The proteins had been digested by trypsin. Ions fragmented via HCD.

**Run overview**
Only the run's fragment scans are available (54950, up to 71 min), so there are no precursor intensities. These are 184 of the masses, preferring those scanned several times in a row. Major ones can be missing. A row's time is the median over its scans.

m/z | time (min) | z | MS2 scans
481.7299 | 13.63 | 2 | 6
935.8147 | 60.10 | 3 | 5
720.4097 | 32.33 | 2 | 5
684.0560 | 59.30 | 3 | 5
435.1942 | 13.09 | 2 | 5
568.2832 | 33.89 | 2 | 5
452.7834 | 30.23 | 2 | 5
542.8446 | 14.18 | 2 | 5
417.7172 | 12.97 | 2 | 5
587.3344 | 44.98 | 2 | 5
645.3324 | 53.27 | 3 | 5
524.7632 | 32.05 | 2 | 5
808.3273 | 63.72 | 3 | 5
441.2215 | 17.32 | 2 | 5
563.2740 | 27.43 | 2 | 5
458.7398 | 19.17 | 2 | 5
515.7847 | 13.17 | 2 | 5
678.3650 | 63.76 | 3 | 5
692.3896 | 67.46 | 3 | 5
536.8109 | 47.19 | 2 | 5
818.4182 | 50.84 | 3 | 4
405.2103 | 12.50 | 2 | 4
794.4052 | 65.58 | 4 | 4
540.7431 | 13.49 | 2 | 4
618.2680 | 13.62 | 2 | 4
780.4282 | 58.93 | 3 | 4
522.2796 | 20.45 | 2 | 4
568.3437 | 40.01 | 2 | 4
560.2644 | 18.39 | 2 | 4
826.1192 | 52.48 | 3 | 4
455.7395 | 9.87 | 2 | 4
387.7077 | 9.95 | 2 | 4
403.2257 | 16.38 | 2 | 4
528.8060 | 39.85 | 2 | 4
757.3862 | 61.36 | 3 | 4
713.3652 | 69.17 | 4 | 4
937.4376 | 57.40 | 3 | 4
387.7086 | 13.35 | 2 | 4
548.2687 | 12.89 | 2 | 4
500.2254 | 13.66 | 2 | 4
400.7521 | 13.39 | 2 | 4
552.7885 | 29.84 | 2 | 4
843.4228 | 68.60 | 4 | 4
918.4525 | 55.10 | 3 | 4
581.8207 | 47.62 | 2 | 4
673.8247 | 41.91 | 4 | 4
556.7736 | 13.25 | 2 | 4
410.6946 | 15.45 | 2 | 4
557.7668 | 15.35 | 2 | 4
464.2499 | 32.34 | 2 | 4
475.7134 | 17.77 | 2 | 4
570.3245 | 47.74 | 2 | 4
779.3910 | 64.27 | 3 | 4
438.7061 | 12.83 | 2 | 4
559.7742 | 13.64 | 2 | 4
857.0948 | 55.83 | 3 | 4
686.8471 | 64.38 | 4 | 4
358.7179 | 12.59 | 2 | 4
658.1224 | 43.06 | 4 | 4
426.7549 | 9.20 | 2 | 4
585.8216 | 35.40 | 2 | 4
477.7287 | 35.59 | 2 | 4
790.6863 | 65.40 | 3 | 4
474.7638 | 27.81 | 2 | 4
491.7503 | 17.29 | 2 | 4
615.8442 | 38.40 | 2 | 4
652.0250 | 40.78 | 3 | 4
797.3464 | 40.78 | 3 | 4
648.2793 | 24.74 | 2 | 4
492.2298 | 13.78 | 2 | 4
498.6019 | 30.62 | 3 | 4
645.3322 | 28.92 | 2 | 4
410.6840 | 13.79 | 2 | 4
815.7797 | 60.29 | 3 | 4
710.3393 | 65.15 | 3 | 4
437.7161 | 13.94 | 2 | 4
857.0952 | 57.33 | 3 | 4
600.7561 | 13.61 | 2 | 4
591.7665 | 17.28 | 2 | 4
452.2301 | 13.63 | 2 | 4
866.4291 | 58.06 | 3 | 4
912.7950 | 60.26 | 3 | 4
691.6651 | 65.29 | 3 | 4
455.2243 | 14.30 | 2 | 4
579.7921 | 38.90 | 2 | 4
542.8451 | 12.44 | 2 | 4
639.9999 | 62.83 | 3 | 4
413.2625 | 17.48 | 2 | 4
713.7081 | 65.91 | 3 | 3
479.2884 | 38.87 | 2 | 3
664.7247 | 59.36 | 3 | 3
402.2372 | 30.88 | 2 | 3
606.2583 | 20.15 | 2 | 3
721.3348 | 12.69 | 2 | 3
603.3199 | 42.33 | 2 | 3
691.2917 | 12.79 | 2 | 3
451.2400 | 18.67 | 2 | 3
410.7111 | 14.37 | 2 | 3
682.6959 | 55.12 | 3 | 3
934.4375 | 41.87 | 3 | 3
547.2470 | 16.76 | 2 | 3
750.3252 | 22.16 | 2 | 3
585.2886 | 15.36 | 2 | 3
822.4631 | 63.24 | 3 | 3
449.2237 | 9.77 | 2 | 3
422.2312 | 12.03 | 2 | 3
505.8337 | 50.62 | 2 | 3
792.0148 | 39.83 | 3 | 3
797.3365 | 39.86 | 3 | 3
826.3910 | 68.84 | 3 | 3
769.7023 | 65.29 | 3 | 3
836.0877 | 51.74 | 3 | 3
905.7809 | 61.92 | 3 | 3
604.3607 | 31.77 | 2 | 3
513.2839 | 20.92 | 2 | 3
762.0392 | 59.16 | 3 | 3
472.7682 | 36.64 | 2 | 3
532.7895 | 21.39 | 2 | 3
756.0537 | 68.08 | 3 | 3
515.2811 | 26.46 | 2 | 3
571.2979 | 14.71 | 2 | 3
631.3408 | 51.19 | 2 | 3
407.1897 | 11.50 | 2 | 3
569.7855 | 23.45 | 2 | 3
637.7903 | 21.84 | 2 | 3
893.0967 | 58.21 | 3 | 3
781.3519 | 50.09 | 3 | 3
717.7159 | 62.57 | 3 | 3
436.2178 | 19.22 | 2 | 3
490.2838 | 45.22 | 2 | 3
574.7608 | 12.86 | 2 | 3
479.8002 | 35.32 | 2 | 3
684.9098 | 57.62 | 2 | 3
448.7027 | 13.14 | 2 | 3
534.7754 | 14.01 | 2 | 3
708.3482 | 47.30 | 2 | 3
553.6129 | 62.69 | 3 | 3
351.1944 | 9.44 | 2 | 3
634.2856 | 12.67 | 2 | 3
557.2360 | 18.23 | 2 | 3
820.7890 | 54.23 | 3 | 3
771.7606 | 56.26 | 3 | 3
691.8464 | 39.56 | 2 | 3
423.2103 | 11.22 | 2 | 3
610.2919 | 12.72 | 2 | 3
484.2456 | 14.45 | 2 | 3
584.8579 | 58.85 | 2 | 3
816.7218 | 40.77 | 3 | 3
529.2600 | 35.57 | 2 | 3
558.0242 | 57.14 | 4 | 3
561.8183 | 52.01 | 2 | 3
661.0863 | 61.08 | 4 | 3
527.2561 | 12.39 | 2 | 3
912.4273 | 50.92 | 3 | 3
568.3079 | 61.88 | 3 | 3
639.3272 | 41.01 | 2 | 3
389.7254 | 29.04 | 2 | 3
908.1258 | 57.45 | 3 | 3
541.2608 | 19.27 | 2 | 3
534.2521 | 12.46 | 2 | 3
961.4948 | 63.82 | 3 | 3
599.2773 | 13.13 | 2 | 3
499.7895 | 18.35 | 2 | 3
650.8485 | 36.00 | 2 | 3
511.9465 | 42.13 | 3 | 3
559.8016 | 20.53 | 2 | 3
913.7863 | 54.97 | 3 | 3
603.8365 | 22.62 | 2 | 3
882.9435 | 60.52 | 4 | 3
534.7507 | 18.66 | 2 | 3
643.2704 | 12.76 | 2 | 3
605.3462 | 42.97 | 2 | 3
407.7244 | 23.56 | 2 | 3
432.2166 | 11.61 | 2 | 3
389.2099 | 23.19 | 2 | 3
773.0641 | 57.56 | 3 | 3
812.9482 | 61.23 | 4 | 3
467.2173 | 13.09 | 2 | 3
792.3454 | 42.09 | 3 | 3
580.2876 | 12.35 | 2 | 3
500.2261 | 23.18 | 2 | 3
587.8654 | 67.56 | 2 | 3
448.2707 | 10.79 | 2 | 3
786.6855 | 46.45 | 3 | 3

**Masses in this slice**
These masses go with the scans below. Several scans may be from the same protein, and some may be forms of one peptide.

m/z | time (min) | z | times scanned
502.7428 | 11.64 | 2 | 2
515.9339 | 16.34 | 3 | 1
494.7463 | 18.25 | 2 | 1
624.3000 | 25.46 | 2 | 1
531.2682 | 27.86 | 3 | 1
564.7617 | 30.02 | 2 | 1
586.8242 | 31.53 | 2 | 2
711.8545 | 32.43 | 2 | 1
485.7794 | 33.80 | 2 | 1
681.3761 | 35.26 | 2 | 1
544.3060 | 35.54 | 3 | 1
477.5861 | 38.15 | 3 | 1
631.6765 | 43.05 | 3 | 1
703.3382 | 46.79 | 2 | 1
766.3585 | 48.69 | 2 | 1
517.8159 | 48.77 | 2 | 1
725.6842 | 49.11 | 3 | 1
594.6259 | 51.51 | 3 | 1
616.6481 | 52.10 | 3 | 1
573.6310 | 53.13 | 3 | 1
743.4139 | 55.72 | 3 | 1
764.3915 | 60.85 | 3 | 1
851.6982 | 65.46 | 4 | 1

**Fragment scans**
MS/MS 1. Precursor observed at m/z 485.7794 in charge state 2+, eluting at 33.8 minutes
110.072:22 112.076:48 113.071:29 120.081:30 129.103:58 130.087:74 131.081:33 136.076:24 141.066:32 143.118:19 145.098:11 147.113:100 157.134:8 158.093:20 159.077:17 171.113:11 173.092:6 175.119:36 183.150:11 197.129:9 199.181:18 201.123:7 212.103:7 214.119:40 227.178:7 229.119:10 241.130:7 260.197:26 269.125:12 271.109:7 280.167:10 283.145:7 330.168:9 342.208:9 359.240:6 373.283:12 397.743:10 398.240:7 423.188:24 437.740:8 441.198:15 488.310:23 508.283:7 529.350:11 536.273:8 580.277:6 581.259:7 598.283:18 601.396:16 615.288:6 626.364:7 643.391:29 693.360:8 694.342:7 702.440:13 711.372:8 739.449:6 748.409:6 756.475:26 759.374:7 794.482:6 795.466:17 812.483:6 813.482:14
Potential peptides:
1. GTQT[-18.0106]LDLIK (prob. 45%)
2. GT[-18.0106]QTLDLIK (prob. 10%)
Annotation (first sequence):
147.113,y1 +K
260.197,y2 +I
373.283,y3 +L
488.310,y4 +D
601.396,y5 +L
812.483,y7 +QT[-18.0106]
159.077,b2 +GT
598.283,b6
711.372,b7 +L
129.103,y1-H2O
130.087,y1-NH3
794.482,y7-H2O
795.466,y7-NH3
397.743,y7-H2O++
398.240,y7-NH3++
141.066,b2-H2O
269.125,b3-H2O
580.277,b6-H2O
581.259,b6-NH3
693.360,b7-H2O
694.342,b7-NH3
131.081,a2

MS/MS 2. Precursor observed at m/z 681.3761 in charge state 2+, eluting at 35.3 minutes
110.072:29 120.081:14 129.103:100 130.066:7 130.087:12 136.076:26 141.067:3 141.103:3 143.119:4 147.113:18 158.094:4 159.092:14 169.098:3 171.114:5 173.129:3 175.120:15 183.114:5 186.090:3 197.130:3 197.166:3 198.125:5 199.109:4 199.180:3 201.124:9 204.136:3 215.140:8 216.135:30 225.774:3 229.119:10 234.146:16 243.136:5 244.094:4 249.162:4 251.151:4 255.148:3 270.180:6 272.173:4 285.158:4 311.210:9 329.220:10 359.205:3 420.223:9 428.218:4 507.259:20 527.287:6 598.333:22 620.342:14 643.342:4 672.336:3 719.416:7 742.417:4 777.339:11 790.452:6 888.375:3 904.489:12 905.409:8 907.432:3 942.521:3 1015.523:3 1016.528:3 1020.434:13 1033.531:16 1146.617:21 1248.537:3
Potential peptides:
1. SKLENAVLSWSK (prob. 99%)
Annotation:
147.113,y1 +K
234.146,y2 +S
420.223,y3 +W
507.259,y4 +S
620.342,y5 +L
719.416,y6 +V
790.452,y7 +A
904.489,y8 +N
1033.531,y9 +E
1146.617,y10 +L
216.135,b2 +SK
329.220,b3 +L
643.342,b6 +ENA
742.417,b7 +V
942.521,b9 +LS
129.103,y1-H2O
130.087,y1-NH3
1015.523,y9-H2O
198.125,b2-H2O
199.109,b2-NH3
311.210,b3-H2O
285.158,int(NAV)
428.218,int(LENA)
159.092,imm W
1016.528,y9-H2O isotope

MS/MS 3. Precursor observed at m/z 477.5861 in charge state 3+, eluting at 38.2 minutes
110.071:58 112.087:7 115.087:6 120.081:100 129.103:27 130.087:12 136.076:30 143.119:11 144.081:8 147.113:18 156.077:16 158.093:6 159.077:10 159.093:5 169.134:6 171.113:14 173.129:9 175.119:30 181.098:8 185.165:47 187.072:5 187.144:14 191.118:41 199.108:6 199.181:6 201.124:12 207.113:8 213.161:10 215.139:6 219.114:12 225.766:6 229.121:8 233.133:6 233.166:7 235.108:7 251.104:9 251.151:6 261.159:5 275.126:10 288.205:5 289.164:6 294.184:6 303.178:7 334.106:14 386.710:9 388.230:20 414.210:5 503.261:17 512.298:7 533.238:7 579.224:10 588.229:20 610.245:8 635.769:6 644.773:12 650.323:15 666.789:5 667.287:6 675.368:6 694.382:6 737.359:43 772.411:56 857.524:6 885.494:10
Potential peptides:
1. VLDAM[+15.9949]LPYHLSR (prob. 70%)
2. VLDAM[+15.9949]LPYHISR (prob. 30%)
Annotation (first sequence):
175.119,y1 +R
512.298,y4 +HLS
675.368,y5 +Y
772.411,y6 +P
386.710,y6++
885.494,y7 +L
213.161,b2 +VL
158.093,y1-NH3
185.165,a2
334.106,int(DAM[+15.9949])
110.071,imm H
112.087,imm R-NH3
136.076,imm Y
Likely also present: AFSFDVGGR [z=2] - b2 219.114, y3 289.164, y4 388.230, y5 503.261, y6 650.323, y7 737.359

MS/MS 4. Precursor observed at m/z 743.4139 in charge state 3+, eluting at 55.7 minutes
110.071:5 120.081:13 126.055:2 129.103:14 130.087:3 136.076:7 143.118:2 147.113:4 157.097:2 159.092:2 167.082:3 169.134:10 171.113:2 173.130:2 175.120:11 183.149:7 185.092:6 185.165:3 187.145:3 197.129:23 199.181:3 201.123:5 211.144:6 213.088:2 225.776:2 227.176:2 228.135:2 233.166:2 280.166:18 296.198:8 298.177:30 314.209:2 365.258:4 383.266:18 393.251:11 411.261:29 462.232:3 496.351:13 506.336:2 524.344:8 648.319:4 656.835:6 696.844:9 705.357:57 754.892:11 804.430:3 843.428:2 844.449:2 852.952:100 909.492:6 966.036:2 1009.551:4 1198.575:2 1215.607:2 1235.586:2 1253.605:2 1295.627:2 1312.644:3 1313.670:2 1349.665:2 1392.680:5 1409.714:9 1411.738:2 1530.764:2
Potential peptides:
1. LPSLIPVVPPPELERETGER (prob. 99%)
Annotation:
175.120,y1 +R
462.232,y4 +TGE
1215.607,y10
1312.644,y11 +P
656.835,y11++
1409.714,y12 +P
705.357,y12++
754.892,y13++ +V
804.430,y14++ +V
852.952,y15++ +P
909.492,y16++ +I
966.036,y17++ +L
1009.551,y18++ +S
211.144,b2 +LP
298.177,b3 +S
411.261,b4 +L
524.344,b5 +I
1198.575,y10-NH3
1295.627,y11-NH3
648.319,y11-NH3++
1392.680,y12-NH3
696.844,y12-NH3++
280.166,b3-H2O
393.251,b4-H2O
506.336,b5-H2O
183.149,a2
383.266,a4
496.351,a5
157.097,int(PS-CO)
167.082,int(PS-H2O)
169.134,int(PV-CO)
173.130,int(SL-CO)
185.092,int(PS)
197.129,int(PV)
199.181,int(LI-CO)
201.123,int(SL)
227.176,int(LI)
296.198,int(PVV)
314.209,int(SLI)

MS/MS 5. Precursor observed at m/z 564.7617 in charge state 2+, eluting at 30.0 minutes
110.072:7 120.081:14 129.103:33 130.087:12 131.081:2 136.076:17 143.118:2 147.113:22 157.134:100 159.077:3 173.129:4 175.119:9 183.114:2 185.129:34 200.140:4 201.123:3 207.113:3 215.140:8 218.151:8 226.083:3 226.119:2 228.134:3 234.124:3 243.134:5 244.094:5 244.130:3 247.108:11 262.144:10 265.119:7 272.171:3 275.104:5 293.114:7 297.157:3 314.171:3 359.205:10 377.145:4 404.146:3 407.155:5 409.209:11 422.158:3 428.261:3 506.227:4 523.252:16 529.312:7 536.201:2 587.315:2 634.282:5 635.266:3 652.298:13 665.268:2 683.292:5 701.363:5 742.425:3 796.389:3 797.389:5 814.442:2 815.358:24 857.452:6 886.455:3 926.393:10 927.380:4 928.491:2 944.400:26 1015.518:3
Potential peptides:
1. ALEYENFDK (prob. 99%)
Annotation:
147.113,y1 +K
262.144,y2 +D
409.209,y3 +F
523.252,y4 +N
652.298,y5 +E
815.358,y6 +Y
944.400,y7 +E
185.129,b2 +AL
314.171,b3 +E
129.103,y1-H2O
130.087,y1-NH3
244.130,y2-H2O
506.227,y4-NH3
634.282,y5-H2O
635.266,y5-NH3
926.393,y7-H2O
927.380,y7-NH3
157.134,a2
215.140,int(LE-CO)
226.083,int(EN-H2O)
243.134,int(LE)
244.094,int(EN)
265.119,int(EY-CO)
275.104,int(EY-H2O)
293.114,int(EY)
377.145,int(NFD)
404.146,int(EYE-H2O)
407.155,int(YEN)
422.158,int(EYE)
536.201,int(EYEN)
120.081,imm F
136.076,imm Y

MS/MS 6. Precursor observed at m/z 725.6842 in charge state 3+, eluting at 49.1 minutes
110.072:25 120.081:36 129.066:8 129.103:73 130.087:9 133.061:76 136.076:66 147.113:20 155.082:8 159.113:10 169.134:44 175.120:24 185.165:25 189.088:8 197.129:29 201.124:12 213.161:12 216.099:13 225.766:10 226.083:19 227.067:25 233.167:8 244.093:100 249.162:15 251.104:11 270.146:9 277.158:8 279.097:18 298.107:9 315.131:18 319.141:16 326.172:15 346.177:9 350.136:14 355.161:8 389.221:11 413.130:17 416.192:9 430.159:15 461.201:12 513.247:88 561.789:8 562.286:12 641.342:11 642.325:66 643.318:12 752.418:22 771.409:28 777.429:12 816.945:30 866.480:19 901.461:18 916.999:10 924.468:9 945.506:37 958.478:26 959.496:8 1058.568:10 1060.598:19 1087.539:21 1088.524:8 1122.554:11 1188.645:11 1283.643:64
Potential peptides:
1. DQADYISVPVEGPYKPPHY (prob. 99%)
Annotation:
319.141,y2 +HY
416.192,y3 +P
513.247,y4 +P
641.342,y5 +K
901.461,y7 +PY
958.478,y8 +G
1283.643,y11 +PVE
642.325,y11++
244.093,b2 +DQ
315.131,b3 +A
430.159,b4 +D
1088.524,b10
226.083,b2-H2O
227.067,b2-NH3
298.107,b3-NH3
413.130,b4-NH3
216.099,a2
155.082,int(GP)
169.134,int(VP-CO)
197.129,int(VP)
201.124,int(IS)
251.104,int(DY-CO)
279.097,int(DY)
326.172,int(PVE)
350.136,int(ADY)
389.221,int(PYK)
110.072,imm H
136.076,imm Y

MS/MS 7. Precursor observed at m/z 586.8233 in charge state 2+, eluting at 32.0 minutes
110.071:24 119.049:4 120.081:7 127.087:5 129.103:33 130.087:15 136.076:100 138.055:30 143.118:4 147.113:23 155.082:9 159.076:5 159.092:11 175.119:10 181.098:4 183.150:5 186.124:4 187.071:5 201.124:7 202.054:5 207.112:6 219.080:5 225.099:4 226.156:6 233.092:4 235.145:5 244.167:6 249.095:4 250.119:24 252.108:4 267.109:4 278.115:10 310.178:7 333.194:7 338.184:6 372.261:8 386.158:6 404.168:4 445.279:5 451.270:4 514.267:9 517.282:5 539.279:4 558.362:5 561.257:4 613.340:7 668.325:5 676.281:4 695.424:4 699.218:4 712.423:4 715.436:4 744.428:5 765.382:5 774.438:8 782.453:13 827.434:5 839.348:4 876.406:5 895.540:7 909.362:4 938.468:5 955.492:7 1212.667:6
Potential peptides:
1. NYISHLLNAK (prob. 50%)
2. NYISHILNAK (prob. 50%)
Annotation (first sequence):
147.113,y1 +K
445.279,y4 +LNA
558.362,y5 +L
695.424,y6 +H
782.453,y7 +S
895.540,y8 +I
278.115,b2 +NY
129.103,y1-H2O
130.087,y1-NH3
201.124,y2-NH3
938.468,b8-NH3
250.119,a2
225.099,int(SH)
338.184,int(ISH)
451.270,int(ISHL)
110.071,imm H
136.076,imm Y

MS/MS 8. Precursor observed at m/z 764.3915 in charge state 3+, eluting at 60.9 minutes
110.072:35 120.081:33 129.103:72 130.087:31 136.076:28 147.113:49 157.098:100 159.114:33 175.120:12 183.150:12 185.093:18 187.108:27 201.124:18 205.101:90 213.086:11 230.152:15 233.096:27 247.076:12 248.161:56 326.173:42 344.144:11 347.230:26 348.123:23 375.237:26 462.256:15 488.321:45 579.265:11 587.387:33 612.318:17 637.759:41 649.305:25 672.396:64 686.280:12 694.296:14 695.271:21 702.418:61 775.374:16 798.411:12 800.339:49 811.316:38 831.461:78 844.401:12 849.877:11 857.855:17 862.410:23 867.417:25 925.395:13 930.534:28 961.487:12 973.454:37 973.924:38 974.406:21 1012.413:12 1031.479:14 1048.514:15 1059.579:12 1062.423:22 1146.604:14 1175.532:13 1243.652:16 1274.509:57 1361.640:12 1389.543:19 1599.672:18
Potential peptides:
1. VSPTYHLYSPSEVEDVISRL (prob. 99%)
Annotation:
375.237,y3 +SRL
488.321,y4 +I
587.387,y5 +V
702.418,y6 +D
831.461,y7 +E
930.534,y8 +V
1059.579,y9 +E
1146.604,y10 +S
1243.652,y11 +P
187.108,b2 +VS
798.411,b7
961.487,b8 +Y
1048.514,b9 +S
1361.640,b12 +PSE
159.114,a2
344.144,int(VED)
612.318,int(PTYHL)
110.072,imm H
136.076,imm Y

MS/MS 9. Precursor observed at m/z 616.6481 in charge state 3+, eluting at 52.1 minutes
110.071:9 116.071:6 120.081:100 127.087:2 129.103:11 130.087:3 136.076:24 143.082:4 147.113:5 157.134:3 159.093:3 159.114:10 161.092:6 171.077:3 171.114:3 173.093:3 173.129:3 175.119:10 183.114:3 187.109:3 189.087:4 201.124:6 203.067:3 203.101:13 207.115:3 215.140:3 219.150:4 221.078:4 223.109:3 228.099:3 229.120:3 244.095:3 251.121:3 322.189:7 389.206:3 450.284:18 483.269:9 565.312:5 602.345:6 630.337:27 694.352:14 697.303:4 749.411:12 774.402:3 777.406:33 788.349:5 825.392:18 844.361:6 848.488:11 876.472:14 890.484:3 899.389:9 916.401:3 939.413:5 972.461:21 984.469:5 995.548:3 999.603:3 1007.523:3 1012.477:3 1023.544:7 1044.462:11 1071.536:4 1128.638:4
Potential peptides:
1. RPASAFFVFMEDFRK (prob. 99%)
Annotation:
147.113,y1 +K
450.284,y3 +FR
565.312,y4 +D
694.352,y5 +E
825.392,y6 +M
972.461,y7 +F
1071.536,y8 +V
483.269,b5
630.337,b6 +F
777.406,b7 +F
389.206,b7++
876.472,b8 +V
1023.544,b9 +F
129.103,y1-H2O
130.087,y1-NH3
602.345,a6
749.411,a7
995.548,a9
120.081,imm F

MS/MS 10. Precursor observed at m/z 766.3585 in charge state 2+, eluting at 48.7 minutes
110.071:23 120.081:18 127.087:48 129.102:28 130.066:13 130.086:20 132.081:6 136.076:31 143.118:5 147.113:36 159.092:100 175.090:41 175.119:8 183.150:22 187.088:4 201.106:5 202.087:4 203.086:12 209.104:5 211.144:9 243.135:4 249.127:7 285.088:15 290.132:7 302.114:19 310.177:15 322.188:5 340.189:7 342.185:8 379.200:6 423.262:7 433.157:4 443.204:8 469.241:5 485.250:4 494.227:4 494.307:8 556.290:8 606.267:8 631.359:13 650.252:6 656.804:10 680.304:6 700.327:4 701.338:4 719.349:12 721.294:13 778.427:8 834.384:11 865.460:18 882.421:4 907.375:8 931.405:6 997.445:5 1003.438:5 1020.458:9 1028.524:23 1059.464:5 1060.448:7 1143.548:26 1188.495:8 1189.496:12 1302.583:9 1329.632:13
Potential peptides:
1. AMWDYSFHALYK (prob. 99%)
Annotation:
147.113,y1 +K
310.177,y2 +Y
423.262,y3 +L
631.359,y5 +HA
778.427,y6 +F
865.460,y7 +S
1028.524,y8 +Y
1143.548,y9 +D
1329.632,y10 +W
203.086,b2 +AM
129.102,y1-H2O
130.086,y1-NH3
656.804,y10-NH3++
175.090,a2
209.104,int(HA)
302.114,int(WD)
322.188,int(HAL)
433.157,int(MWD)
443.204,int(SFHA)
485.250,int(HALY)
110.071,imm H
120.081,imm F
136.076,imm Y
159.092,imm W

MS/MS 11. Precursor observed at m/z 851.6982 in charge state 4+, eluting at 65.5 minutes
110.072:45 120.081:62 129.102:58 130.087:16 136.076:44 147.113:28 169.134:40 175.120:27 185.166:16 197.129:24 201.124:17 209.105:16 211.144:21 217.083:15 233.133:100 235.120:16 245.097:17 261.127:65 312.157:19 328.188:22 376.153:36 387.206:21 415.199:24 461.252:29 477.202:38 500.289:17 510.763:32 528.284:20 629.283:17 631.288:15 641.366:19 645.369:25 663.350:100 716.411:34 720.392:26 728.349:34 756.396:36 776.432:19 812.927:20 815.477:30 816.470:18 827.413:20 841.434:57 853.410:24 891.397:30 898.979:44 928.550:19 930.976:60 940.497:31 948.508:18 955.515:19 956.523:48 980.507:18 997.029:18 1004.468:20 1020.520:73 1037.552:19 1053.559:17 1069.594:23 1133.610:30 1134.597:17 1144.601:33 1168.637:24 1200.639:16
Potential peptides:
1. M[+15.9949]LDTPGPYLLDVIVPHQEHVLPM[+15.9949]IPSGGAFK (prob. 90%)
Annotation:
147.113,y1 +K
663.350,y7
776.432,y8 +I
1020.520,y10 +PM[+15.9949]
510.763,y10++
1133.610,y11 +L
930.976,y17++
980.507,y18++ +V
1200.639,y22++
261.127,b2 +M[+15.9949]L
376.153,b3 +D
477.202,b4 +T
631.288,b6 +PG
891.397,b8 +PY
1004.468,b9 +L
129.102,y1-H2O
130.087,y1-NH3
956.523,y10-CH4SO
898.979,y17-CH4SO++
948.508,y18-CH4SO++
1168.637,y22-CH4SO++
197.129,b2-CH4SO
312.157,b3-CH4SO
1053.559,b10-CH4SO
233.133,a2
211.144,int(LP)
217.083,int(DT)
235.120,int(PH)
245.097,int(PM[+15.9949])
328.188,int(LDV)
415.199,int(PGPY)
528.284,int(PGPYL)
629.283,int(PHQEH)
641.366,int(PGPYLL)
728.349,int(PHQEHV)
110.072,imm H
120.081,imm F
136.076,imm Y

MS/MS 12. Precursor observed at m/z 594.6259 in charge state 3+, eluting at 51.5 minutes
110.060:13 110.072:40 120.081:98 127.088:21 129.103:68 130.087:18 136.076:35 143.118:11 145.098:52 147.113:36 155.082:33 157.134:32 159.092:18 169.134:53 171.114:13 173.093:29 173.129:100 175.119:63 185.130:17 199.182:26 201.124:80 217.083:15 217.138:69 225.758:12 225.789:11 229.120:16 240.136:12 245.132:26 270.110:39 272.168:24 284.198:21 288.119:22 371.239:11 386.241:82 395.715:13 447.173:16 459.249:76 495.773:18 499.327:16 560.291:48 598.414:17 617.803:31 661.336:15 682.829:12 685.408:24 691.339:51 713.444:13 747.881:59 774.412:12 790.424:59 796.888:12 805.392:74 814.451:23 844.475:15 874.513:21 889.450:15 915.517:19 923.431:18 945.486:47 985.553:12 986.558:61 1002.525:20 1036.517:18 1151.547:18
Potential peptides:
1. ATDLFDEFRIDHFR (prob. 99%)
Annotation:
175.119,y1 +R
459.249,y3 +HF
495.773,y7++
560.291,y8++ +E
617.803,y9++ +D
691.339,y10++ +F
747.881,y11++ +L
805.392,y12++ +D
173.093,b2 +AT
288.119,b3 +D
682.829,y10-NH3++
796.888,y12-NH3++
155.082,b2-H2O
270.110,b3-H2O
145.098,a2
110.072,imm H
120.081,imm F

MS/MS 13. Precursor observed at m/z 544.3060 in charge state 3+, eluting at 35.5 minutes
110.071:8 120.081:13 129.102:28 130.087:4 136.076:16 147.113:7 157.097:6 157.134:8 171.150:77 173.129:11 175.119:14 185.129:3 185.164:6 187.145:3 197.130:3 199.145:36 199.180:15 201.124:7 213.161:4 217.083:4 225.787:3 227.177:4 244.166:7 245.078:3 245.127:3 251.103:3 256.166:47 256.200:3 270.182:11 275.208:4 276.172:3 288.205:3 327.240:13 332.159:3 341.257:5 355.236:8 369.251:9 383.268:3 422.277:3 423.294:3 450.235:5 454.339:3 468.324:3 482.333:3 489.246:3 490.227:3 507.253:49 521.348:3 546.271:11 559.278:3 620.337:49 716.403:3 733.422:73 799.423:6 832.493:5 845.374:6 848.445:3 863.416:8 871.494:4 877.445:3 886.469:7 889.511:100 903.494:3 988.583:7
Potential peptides:
1. KPYIASMGVYVFKK (prob. 90%)
Annotation:
147.113,y1 +K
275.208,y2 +K
422.277,y3 +F
521.348,y4 +V
848.445,b8
129.102,y1-H2O
130.087,y1-NH3
120.081,imm F
136.076,imm Y
Likely also present: VVGVLLGTSSR [z=2] - y1 175.119, b2 199.145, b3 256.166, b4 355.236, y4 450.235, y5 507.253, y6 620.337, y7 733.422, y8 832.493, y9 889.511, y10 988.583

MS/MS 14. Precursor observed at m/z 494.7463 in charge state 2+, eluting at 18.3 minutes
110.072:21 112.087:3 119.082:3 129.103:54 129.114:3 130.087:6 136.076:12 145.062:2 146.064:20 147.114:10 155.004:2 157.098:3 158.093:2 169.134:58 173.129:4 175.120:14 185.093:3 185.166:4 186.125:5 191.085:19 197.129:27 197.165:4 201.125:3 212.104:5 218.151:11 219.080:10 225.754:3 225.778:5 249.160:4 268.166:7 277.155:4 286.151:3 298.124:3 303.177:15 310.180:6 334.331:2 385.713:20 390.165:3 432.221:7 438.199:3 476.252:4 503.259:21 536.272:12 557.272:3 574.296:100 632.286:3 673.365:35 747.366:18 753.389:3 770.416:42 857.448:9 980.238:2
Potential peptides:
1. MSPVAAEQR (prob. 99%)
Annotation:
175.120,y1 +R
303.177,y2 +Q
432.221,y3 +E
503.259,y4 +A
574.296,y5 +A
673.365,y6 +V
770.416,y7 +P
385.713,y7++
857.448,y8 +S
219.080,b2 +MS
557.272,b6
158.093,y1-NH3
286.151,y2-NH3
753.389,y7-NH3
298.124,b3-H2O
191.085,a2
157.098,int(SP-CO)
169.134,int(PV-CO)
185.093,int(SP)
197.129,int(PV)
268.166,int(PVA)
112.087,imm R-NH3
129.114,imm R

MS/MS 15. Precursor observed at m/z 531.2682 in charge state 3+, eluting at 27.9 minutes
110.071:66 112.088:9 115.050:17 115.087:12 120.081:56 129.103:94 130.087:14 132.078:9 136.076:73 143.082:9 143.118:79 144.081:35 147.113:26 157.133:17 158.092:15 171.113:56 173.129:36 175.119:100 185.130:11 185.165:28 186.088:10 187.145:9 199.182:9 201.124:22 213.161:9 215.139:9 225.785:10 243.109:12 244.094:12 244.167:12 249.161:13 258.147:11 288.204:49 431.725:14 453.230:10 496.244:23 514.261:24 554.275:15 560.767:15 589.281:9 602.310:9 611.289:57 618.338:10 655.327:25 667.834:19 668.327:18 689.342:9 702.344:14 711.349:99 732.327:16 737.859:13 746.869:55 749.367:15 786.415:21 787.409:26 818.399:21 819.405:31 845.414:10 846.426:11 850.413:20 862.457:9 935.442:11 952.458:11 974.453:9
Potential peptides:
1. VASLTEELSSERDR (prob. 99%)
Annotation:
175.119,y1 +R
431.725,y7++
496.244,y8++ +E
560.767,y9++ +E
611.289,y10++ +T
667.834,y11++ +L
711.349,y12++ +S
746.869,y13++ +A
171.113,b2 +VA
258.147,b3 +S
158.092,y1-NH3
732.327,y6-NH3
845.414,y7-NH3
974.453,y8-NH3
702.344,y12-H2O++
737.859,y13-H2O++
143.118,a2
112.088,imm R-NH3

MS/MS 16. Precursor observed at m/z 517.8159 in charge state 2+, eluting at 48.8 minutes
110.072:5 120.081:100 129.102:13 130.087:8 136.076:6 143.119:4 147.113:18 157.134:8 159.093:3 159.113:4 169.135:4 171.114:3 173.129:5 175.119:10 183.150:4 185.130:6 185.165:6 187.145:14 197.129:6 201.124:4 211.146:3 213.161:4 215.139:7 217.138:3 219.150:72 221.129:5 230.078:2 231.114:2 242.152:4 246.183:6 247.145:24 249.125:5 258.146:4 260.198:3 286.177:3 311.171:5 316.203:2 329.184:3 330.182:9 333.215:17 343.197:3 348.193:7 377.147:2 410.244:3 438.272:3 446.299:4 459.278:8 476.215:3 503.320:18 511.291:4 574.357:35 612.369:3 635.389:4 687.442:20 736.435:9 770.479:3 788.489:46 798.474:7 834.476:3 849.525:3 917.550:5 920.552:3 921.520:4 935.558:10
Potential peptides:
1. VFTLAGLSVK (prob. 99%)
Annotation:
147.113,y1 +K
246.183,y2 +V
333.215,y3 +S
446.299,y4 +L
503.320,y5 +G
574.357,y6 +A
687.442,y7 +L
788.489,y8 +T
935.558,y9 +F
247.145,b2 +VF
348.193,b3 +T
129.102,y1-H2O
130.087,y1-NH3
770.479,y8-H2O
917.550,y9-H2O
459.278,y9-H2O++
330.182,b3-H2O
219.150,a2
143.119,int(GL-CO)
157.134,int(LA-CO)
171.114,int(GL)
173.129,int(LS-CO)
185.130,int(LA)
187.145,int(TL-CO)
197.129,int(TL-H2O)
201.124,int(LS)
215.139,int(TL)
221.129,int(FT-CO)
231.114,int(FT-H2O)
242.152,int(LAG)
249.125,int(FT)
258.146,int(GLS)
286.177,int(TLA)
329.184,int(AGLS)
343.197,int(TLAG)
120.081,imm F

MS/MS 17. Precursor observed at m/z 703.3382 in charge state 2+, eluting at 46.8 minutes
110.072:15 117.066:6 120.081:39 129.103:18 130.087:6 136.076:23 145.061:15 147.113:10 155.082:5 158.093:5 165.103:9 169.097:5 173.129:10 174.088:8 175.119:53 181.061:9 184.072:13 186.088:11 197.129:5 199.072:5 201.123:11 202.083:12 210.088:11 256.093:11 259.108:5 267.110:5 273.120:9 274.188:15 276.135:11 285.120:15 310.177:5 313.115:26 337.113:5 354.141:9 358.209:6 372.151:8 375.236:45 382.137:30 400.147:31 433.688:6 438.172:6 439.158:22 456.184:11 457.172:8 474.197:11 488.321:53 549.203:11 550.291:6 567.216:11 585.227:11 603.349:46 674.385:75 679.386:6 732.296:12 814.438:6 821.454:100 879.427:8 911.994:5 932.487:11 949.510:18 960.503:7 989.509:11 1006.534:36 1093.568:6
Potential peptides:
1. [-17.0265]-QSGGSGQFADITVR (prob. 99%)
Annotation:
175.119,y1 +R
274.188,y2 +V
375.236,y3 +T
488.321,y4 +I
603.349,y5 +D
674.385,y6 +A
821.454,y7 +F
949.510,y8 +Q
1006.534,y9 +G
1093.568,y10 +S
199.072,b2 +[-17.0265]-QS
256.093,b3 +G
313.115,b4 +G
400.147,b5 +S
457.172,b6 +G
585.227,b7 +Q
732.296,b8 +F
158.093,y1-NH3
358.209,y3-NH3
932.487,y8-NH3
989.509,y9-NH3
181.061,b2-H2O
382.137,b5-H2O
439.158,b6-H2O
567.216,b7-H2O
285.120,a4
372.151,a5
117.066,int(SG-CO)
145.061,int(SG)
173.129,int(TV-CO)
184.072,int(SGG-H2O)
186.088,int(GQ)
201.123,int(TV)
202.083,int(SGG)
273.120,int(SGQ)
276.135,int(QF)
120.081,imm F

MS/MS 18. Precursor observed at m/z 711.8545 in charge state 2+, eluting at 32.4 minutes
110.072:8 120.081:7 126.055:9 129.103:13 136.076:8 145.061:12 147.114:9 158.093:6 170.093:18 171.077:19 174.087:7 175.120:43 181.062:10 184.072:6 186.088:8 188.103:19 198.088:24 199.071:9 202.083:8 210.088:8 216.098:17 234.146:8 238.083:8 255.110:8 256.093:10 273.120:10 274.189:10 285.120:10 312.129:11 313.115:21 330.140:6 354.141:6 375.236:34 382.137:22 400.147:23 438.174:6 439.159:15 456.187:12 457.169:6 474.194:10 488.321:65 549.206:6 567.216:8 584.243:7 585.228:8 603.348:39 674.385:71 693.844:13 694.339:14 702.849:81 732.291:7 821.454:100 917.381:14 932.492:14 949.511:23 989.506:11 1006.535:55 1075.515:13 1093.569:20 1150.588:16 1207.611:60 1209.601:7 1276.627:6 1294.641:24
Against scan 17, this peptide measures about 17.03 Da heavier. Recurring here: that scan's y3, y4, y5, y6, y7, y8, y9 and y10. Moved by the same mass: that scan's b2 to 216.098, b3 to 273.120, b4 to 330.140, b6 to 474.194.
Potential peptides:
1. QSGGSGQFADITVR (prob. 99%)
Annotation:
175.120,y1 +R
274.189,y2 +V
375.236,y3 +T
488.321,y4 +I
603.348,y5 +D
674.385,y6 +A
821.454,y7 +F
949.511,y8 +Q
1006.535,y9 +G
1093.569,y10 +S
1150.588,y11 +G
1207.611,y12 +G
1294.641,y13 +S
216.098,b2 +QS
273.120,b3 +G
330.140,b4 +G
474.194,b6 +SG
158.093,y1-NH3
932.492,y8-NH3
989.506,y9-NH3
1276.627,y13-H2O
198.088,b2-H2O
199.071,b2-NH3
255.110,b3-H2O
256.093,b3-NH3
312.129,b4-H2O
313.115,b4-NH3
400.147,b5-NH3
456.187,b6-H2O
457.169,b6-NH3
584.243,b7-H2O
585.228,b7-NH3
732.291,b8-NH3
917.381,b10-H2O
188.103,a2
702.849,precursor-H2O++
145.061,int(SG)
184.072,int(SGG-H2O)
186.088,int(GQ)
202.083,int(SGG)
120.081,imm F

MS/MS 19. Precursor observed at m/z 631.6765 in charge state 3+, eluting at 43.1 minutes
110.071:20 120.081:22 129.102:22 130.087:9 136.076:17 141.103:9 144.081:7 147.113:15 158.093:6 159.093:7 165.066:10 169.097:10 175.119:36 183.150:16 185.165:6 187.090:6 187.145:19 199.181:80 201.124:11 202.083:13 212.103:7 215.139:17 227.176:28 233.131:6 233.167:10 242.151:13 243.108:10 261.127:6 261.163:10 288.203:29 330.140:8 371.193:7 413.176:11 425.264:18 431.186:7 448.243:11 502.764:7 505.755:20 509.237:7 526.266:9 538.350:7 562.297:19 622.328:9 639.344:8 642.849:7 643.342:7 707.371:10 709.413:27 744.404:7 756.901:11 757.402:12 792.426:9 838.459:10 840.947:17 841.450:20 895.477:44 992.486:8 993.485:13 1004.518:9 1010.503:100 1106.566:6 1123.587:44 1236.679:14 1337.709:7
Potential peptides:
1. LLSNQTLLN[+0.9840]GEGNLHIR (prob. 99%)
Annotation:
175.119,y1 +R
288.203,y2 +I
425.264,y3 +H
538.350,y4 +L
709.413,y6 +GN
838.459,y7 +E
895.477,y8 +G
448.243,y8++
1010.503,y9 +N[+0.9840]
505.755,y9++
1123.587,y10 +L
562.297,y10++
1236.679,y11 +L
1337.709,y12 +T
227.176,b2 +LL
158.093,y1-NH3
261.163,y4-NH3++
992.486,y9-H2O
993.485,y9-NH3
1106.566,y10-NH3
639.344,b6-H2O
199.181,a2
187.145,int(TL-CO)
201.124,int(LS)
202.083,int(SN)
215.139,int(TL)
243.108,int(NQ)
330.140,int(SNQ)
431.186,int(SNQT)
110.071,imm H

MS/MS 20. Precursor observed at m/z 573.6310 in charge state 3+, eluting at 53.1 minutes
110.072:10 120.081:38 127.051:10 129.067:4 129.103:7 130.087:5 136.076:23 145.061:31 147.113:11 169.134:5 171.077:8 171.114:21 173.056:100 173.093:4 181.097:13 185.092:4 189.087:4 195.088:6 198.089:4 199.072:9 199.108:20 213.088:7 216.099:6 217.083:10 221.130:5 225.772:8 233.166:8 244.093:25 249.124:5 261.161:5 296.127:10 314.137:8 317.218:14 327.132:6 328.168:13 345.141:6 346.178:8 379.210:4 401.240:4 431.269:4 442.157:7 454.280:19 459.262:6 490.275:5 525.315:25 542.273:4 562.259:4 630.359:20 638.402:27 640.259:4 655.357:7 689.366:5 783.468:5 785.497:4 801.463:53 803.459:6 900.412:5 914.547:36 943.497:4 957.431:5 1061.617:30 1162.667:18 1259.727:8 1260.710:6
Potential peptides:
1. DGATDPTFLYLAHGLK (prob. 99%)
Annotation:
147.113,y1 +K
317.218,y3 +GL
454.280,y4 +H
525.315,y5 +A
638.402,y6 +L
801.463,y7 +Y
401.240,y7++
914.547,y8 +L
1061.617,y9 +F
1162.667,y10 +T
1259.727,y11 +P
630.359,y11++
173.056,b2 +DG
244.093,b3 +A
345.141,b4 +T
129.103,y1-H2O
130.087,y1-NH3
327.132,b4-H2O
442.157,b5-H2O
640.259,b7-H2O
900.412,b9-H2O
145.061,a2
216.099,a3
129.067,int(GA)
171.114,int(GL)
173.093,int(AT)
181.097,int(PT-H2O)
185.092,int(DP-CO)
189.087,int(TD-CO)
195.088,int(HG)
199.072,int(TD-H2O)
199.108,int(PT)
213.088,int(DP)
217.083,int(TD)
221.130,int(TF-CO)
233.166,int(FL-CO)
249.124,int(TF)
261.161,int(FL)
296.127,int(TDP-H2O)
314.137,int(TDP)
328.168,int(PTF-H2O)
346.178,int(PTF)
379.210,int(LAHG)
459.262,int(PTFL)
110.072,imm H
120.081,imm F
136.076,imm Y

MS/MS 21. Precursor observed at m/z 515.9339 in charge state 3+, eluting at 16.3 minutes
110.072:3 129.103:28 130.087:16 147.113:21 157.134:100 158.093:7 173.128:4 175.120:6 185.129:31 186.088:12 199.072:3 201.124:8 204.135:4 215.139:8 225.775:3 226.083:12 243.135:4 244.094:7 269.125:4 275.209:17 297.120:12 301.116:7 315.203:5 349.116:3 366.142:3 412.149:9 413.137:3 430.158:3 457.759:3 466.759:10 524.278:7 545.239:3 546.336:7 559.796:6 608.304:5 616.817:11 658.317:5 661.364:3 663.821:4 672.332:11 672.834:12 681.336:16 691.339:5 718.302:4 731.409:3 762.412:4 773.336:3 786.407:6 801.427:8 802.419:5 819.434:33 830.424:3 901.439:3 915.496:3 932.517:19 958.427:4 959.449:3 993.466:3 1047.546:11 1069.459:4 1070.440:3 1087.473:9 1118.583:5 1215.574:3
Potential peptides:
1. ALENADLGTDRDKK (prob. 99%)
Annotation:
147.113,y1 +K
275.209,y2 +K
546.336,y4 +RD
661.364,y5 +D
762.412,y6 +T
819.434,y7 +G
932.517,y8 +L
466.759,y8++
1047.546,y9 +D
524.278,y9++
1118.583,y10 +A
559.796,y10++
616.817,y11++ +N
681.336,y12++ +E
185.129,b2 +AL
129.103,y1-H2O
130.087,y1-NH3
801.427,y7-H2O
915.496,y8-NH3
457.759,y8-H2O++
608.304,y11-NH3++
672.332,y12-H2O++
691.339,b13-H2O++
157.134,a2
158.093,int(NA-CO)
186.088,int(NA)
215.139,int(LE-CO)
226.083,int(EN-H2O)
243.135,int(LE)
244.094,int(EN)
301.116,int(NAD)
430.158,int(ENAD)
672.834,y12-H2O++ isotope

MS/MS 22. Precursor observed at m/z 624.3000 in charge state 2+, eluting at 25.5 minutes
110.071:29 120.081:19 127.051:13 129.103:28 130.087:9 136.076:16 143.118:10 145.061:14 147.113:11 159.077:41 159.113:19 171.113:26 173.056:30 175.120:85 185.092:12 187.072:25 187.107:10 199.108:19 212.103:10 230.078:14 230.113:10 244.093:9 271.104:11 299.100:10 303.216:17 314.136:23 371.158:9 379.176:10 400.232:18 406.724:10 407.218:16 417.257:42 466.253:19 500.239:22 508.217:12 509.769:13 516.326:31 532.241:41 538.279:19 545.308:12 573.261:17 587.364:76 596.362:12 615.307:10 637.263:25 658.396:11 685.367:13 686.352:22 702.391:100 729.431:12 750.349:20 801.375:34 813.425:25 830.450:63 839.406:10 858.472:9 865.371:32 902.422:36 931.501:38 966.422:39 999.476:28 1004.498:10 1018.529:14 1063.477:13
Potential peptides:
1. GDGSTQDAVNKR (prob. 99%)
Annotation:
175.120,y1 +R
303.216,y2 +K
417.257,y3 +N
516.326,y4 +V
587.364,y5 +A
702.391,y6 +D
830.450,y7 +Q
931.501,y8 +T
466.253,y8++
1018.529,y9 +S
509.769,y9++
538.279,y10++ +G
173.056,b2 +GD
230.078,b3 +G
400.232,y3-NH3
685.367,y6-NH3
813.425,y7-NH3
406.724,y7-H2O++
407.218,y7-NH3++
299.100,b4-H2O
145.061,a2
143.118,int(AV-CO)
159.077,int(DA-CO)
171.113,int(AV)
187.072,int(DA)
212.103,int(TQ-H2O)
230.113,int(TQ)
244.093,int(QD)

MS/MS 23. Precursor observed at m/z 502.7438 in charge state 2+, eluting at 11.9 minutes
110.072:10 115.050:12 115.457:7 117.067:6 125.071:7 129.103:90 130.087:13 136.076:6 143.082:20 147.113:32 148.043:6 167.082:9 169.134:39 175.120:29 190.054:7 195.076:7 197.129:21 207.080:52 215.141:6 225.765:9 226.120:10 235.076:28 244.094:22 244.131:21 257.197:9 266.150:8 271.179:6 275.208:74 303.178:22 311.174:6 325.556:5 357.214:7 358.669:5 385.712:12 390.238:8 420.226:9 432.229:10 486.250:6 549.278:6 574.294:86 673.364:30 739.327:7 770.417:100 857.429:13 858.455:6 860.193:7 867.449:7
Against scan 14, the neutral mass is about 16.00 Da heavier. Shared peaks include that scan's y1, y2, y5, y6, y7 and y7++. Shifted by that mass: that scan's b2 to 235.076.
Potential peptides:
1. M[+15.9949]SPVAAEQR (prob. 99%)
Annotation:
175.120,y1 +R
303.178,y2 +Q
574.294,y5 +AAE
673.364,y6 +V
770.417,y7 +P
385.712,y7++
235.076,b2 +M[+15.9949]S
420.226,y8-H2O++
207.080,a2
143.082,int(AA)
169.134,int(PV-CO)
197.129,int(PV)

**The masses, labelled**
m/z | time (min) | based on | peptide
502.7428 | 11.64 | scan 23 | M[+15.9949]SPVAAEQR
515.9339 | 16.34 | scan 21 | ALENADLGTDRDKK
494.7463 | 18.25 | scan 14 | MSPVAAEQR
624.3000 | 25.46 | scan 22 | GDGSTQDAVNKR
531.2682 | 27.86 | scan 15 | VASLTEELSSERDR
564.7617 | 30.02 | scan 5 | ALEYENFDK
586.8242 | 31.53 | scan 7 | NYISHLLNAK (I or L uncertain)
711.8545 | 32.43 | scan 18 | QSGGSGQFADITVR
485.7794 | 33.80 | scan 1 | GTQT[-18.0106]LDLIK (only a guess)
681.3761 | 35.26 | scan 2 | SKLENAVLSWSK
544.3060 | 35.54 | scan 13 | KPYIASMGVYVFKK
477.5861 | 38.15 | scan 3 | VLDAM[+15.9949]LPYHLSR (I or L uncertain)
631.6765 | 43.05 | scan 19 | LLSNQTLLN[+0.9840]GEGNLHIR
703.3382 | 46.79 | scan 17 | [-17.0265]-QSGGSGQFADITVR
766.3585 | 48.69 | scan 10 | AMWDYSFHALYK
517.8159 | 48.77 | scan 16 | VFTLAGLSVK
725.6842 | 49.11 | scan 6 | DQADYISVPVEGPYKPPHY
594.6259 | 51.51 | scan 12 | ATDLFDEFRIDHFR
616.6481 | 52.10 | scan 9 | RPASAFFVFMEDFRK
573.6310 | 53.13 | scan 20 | DGATDPTFLYLAHGLK
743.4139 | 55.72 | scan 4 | LPSLIPVVPPPELERETGER
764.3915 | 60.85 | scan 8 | VSPTYHLYSPSEVEDVISRL
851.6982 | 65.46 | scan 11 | M[+15.9949]LDTPGPYLLDVIVPHQEHVLPM[+15.9949]IPSGGAFK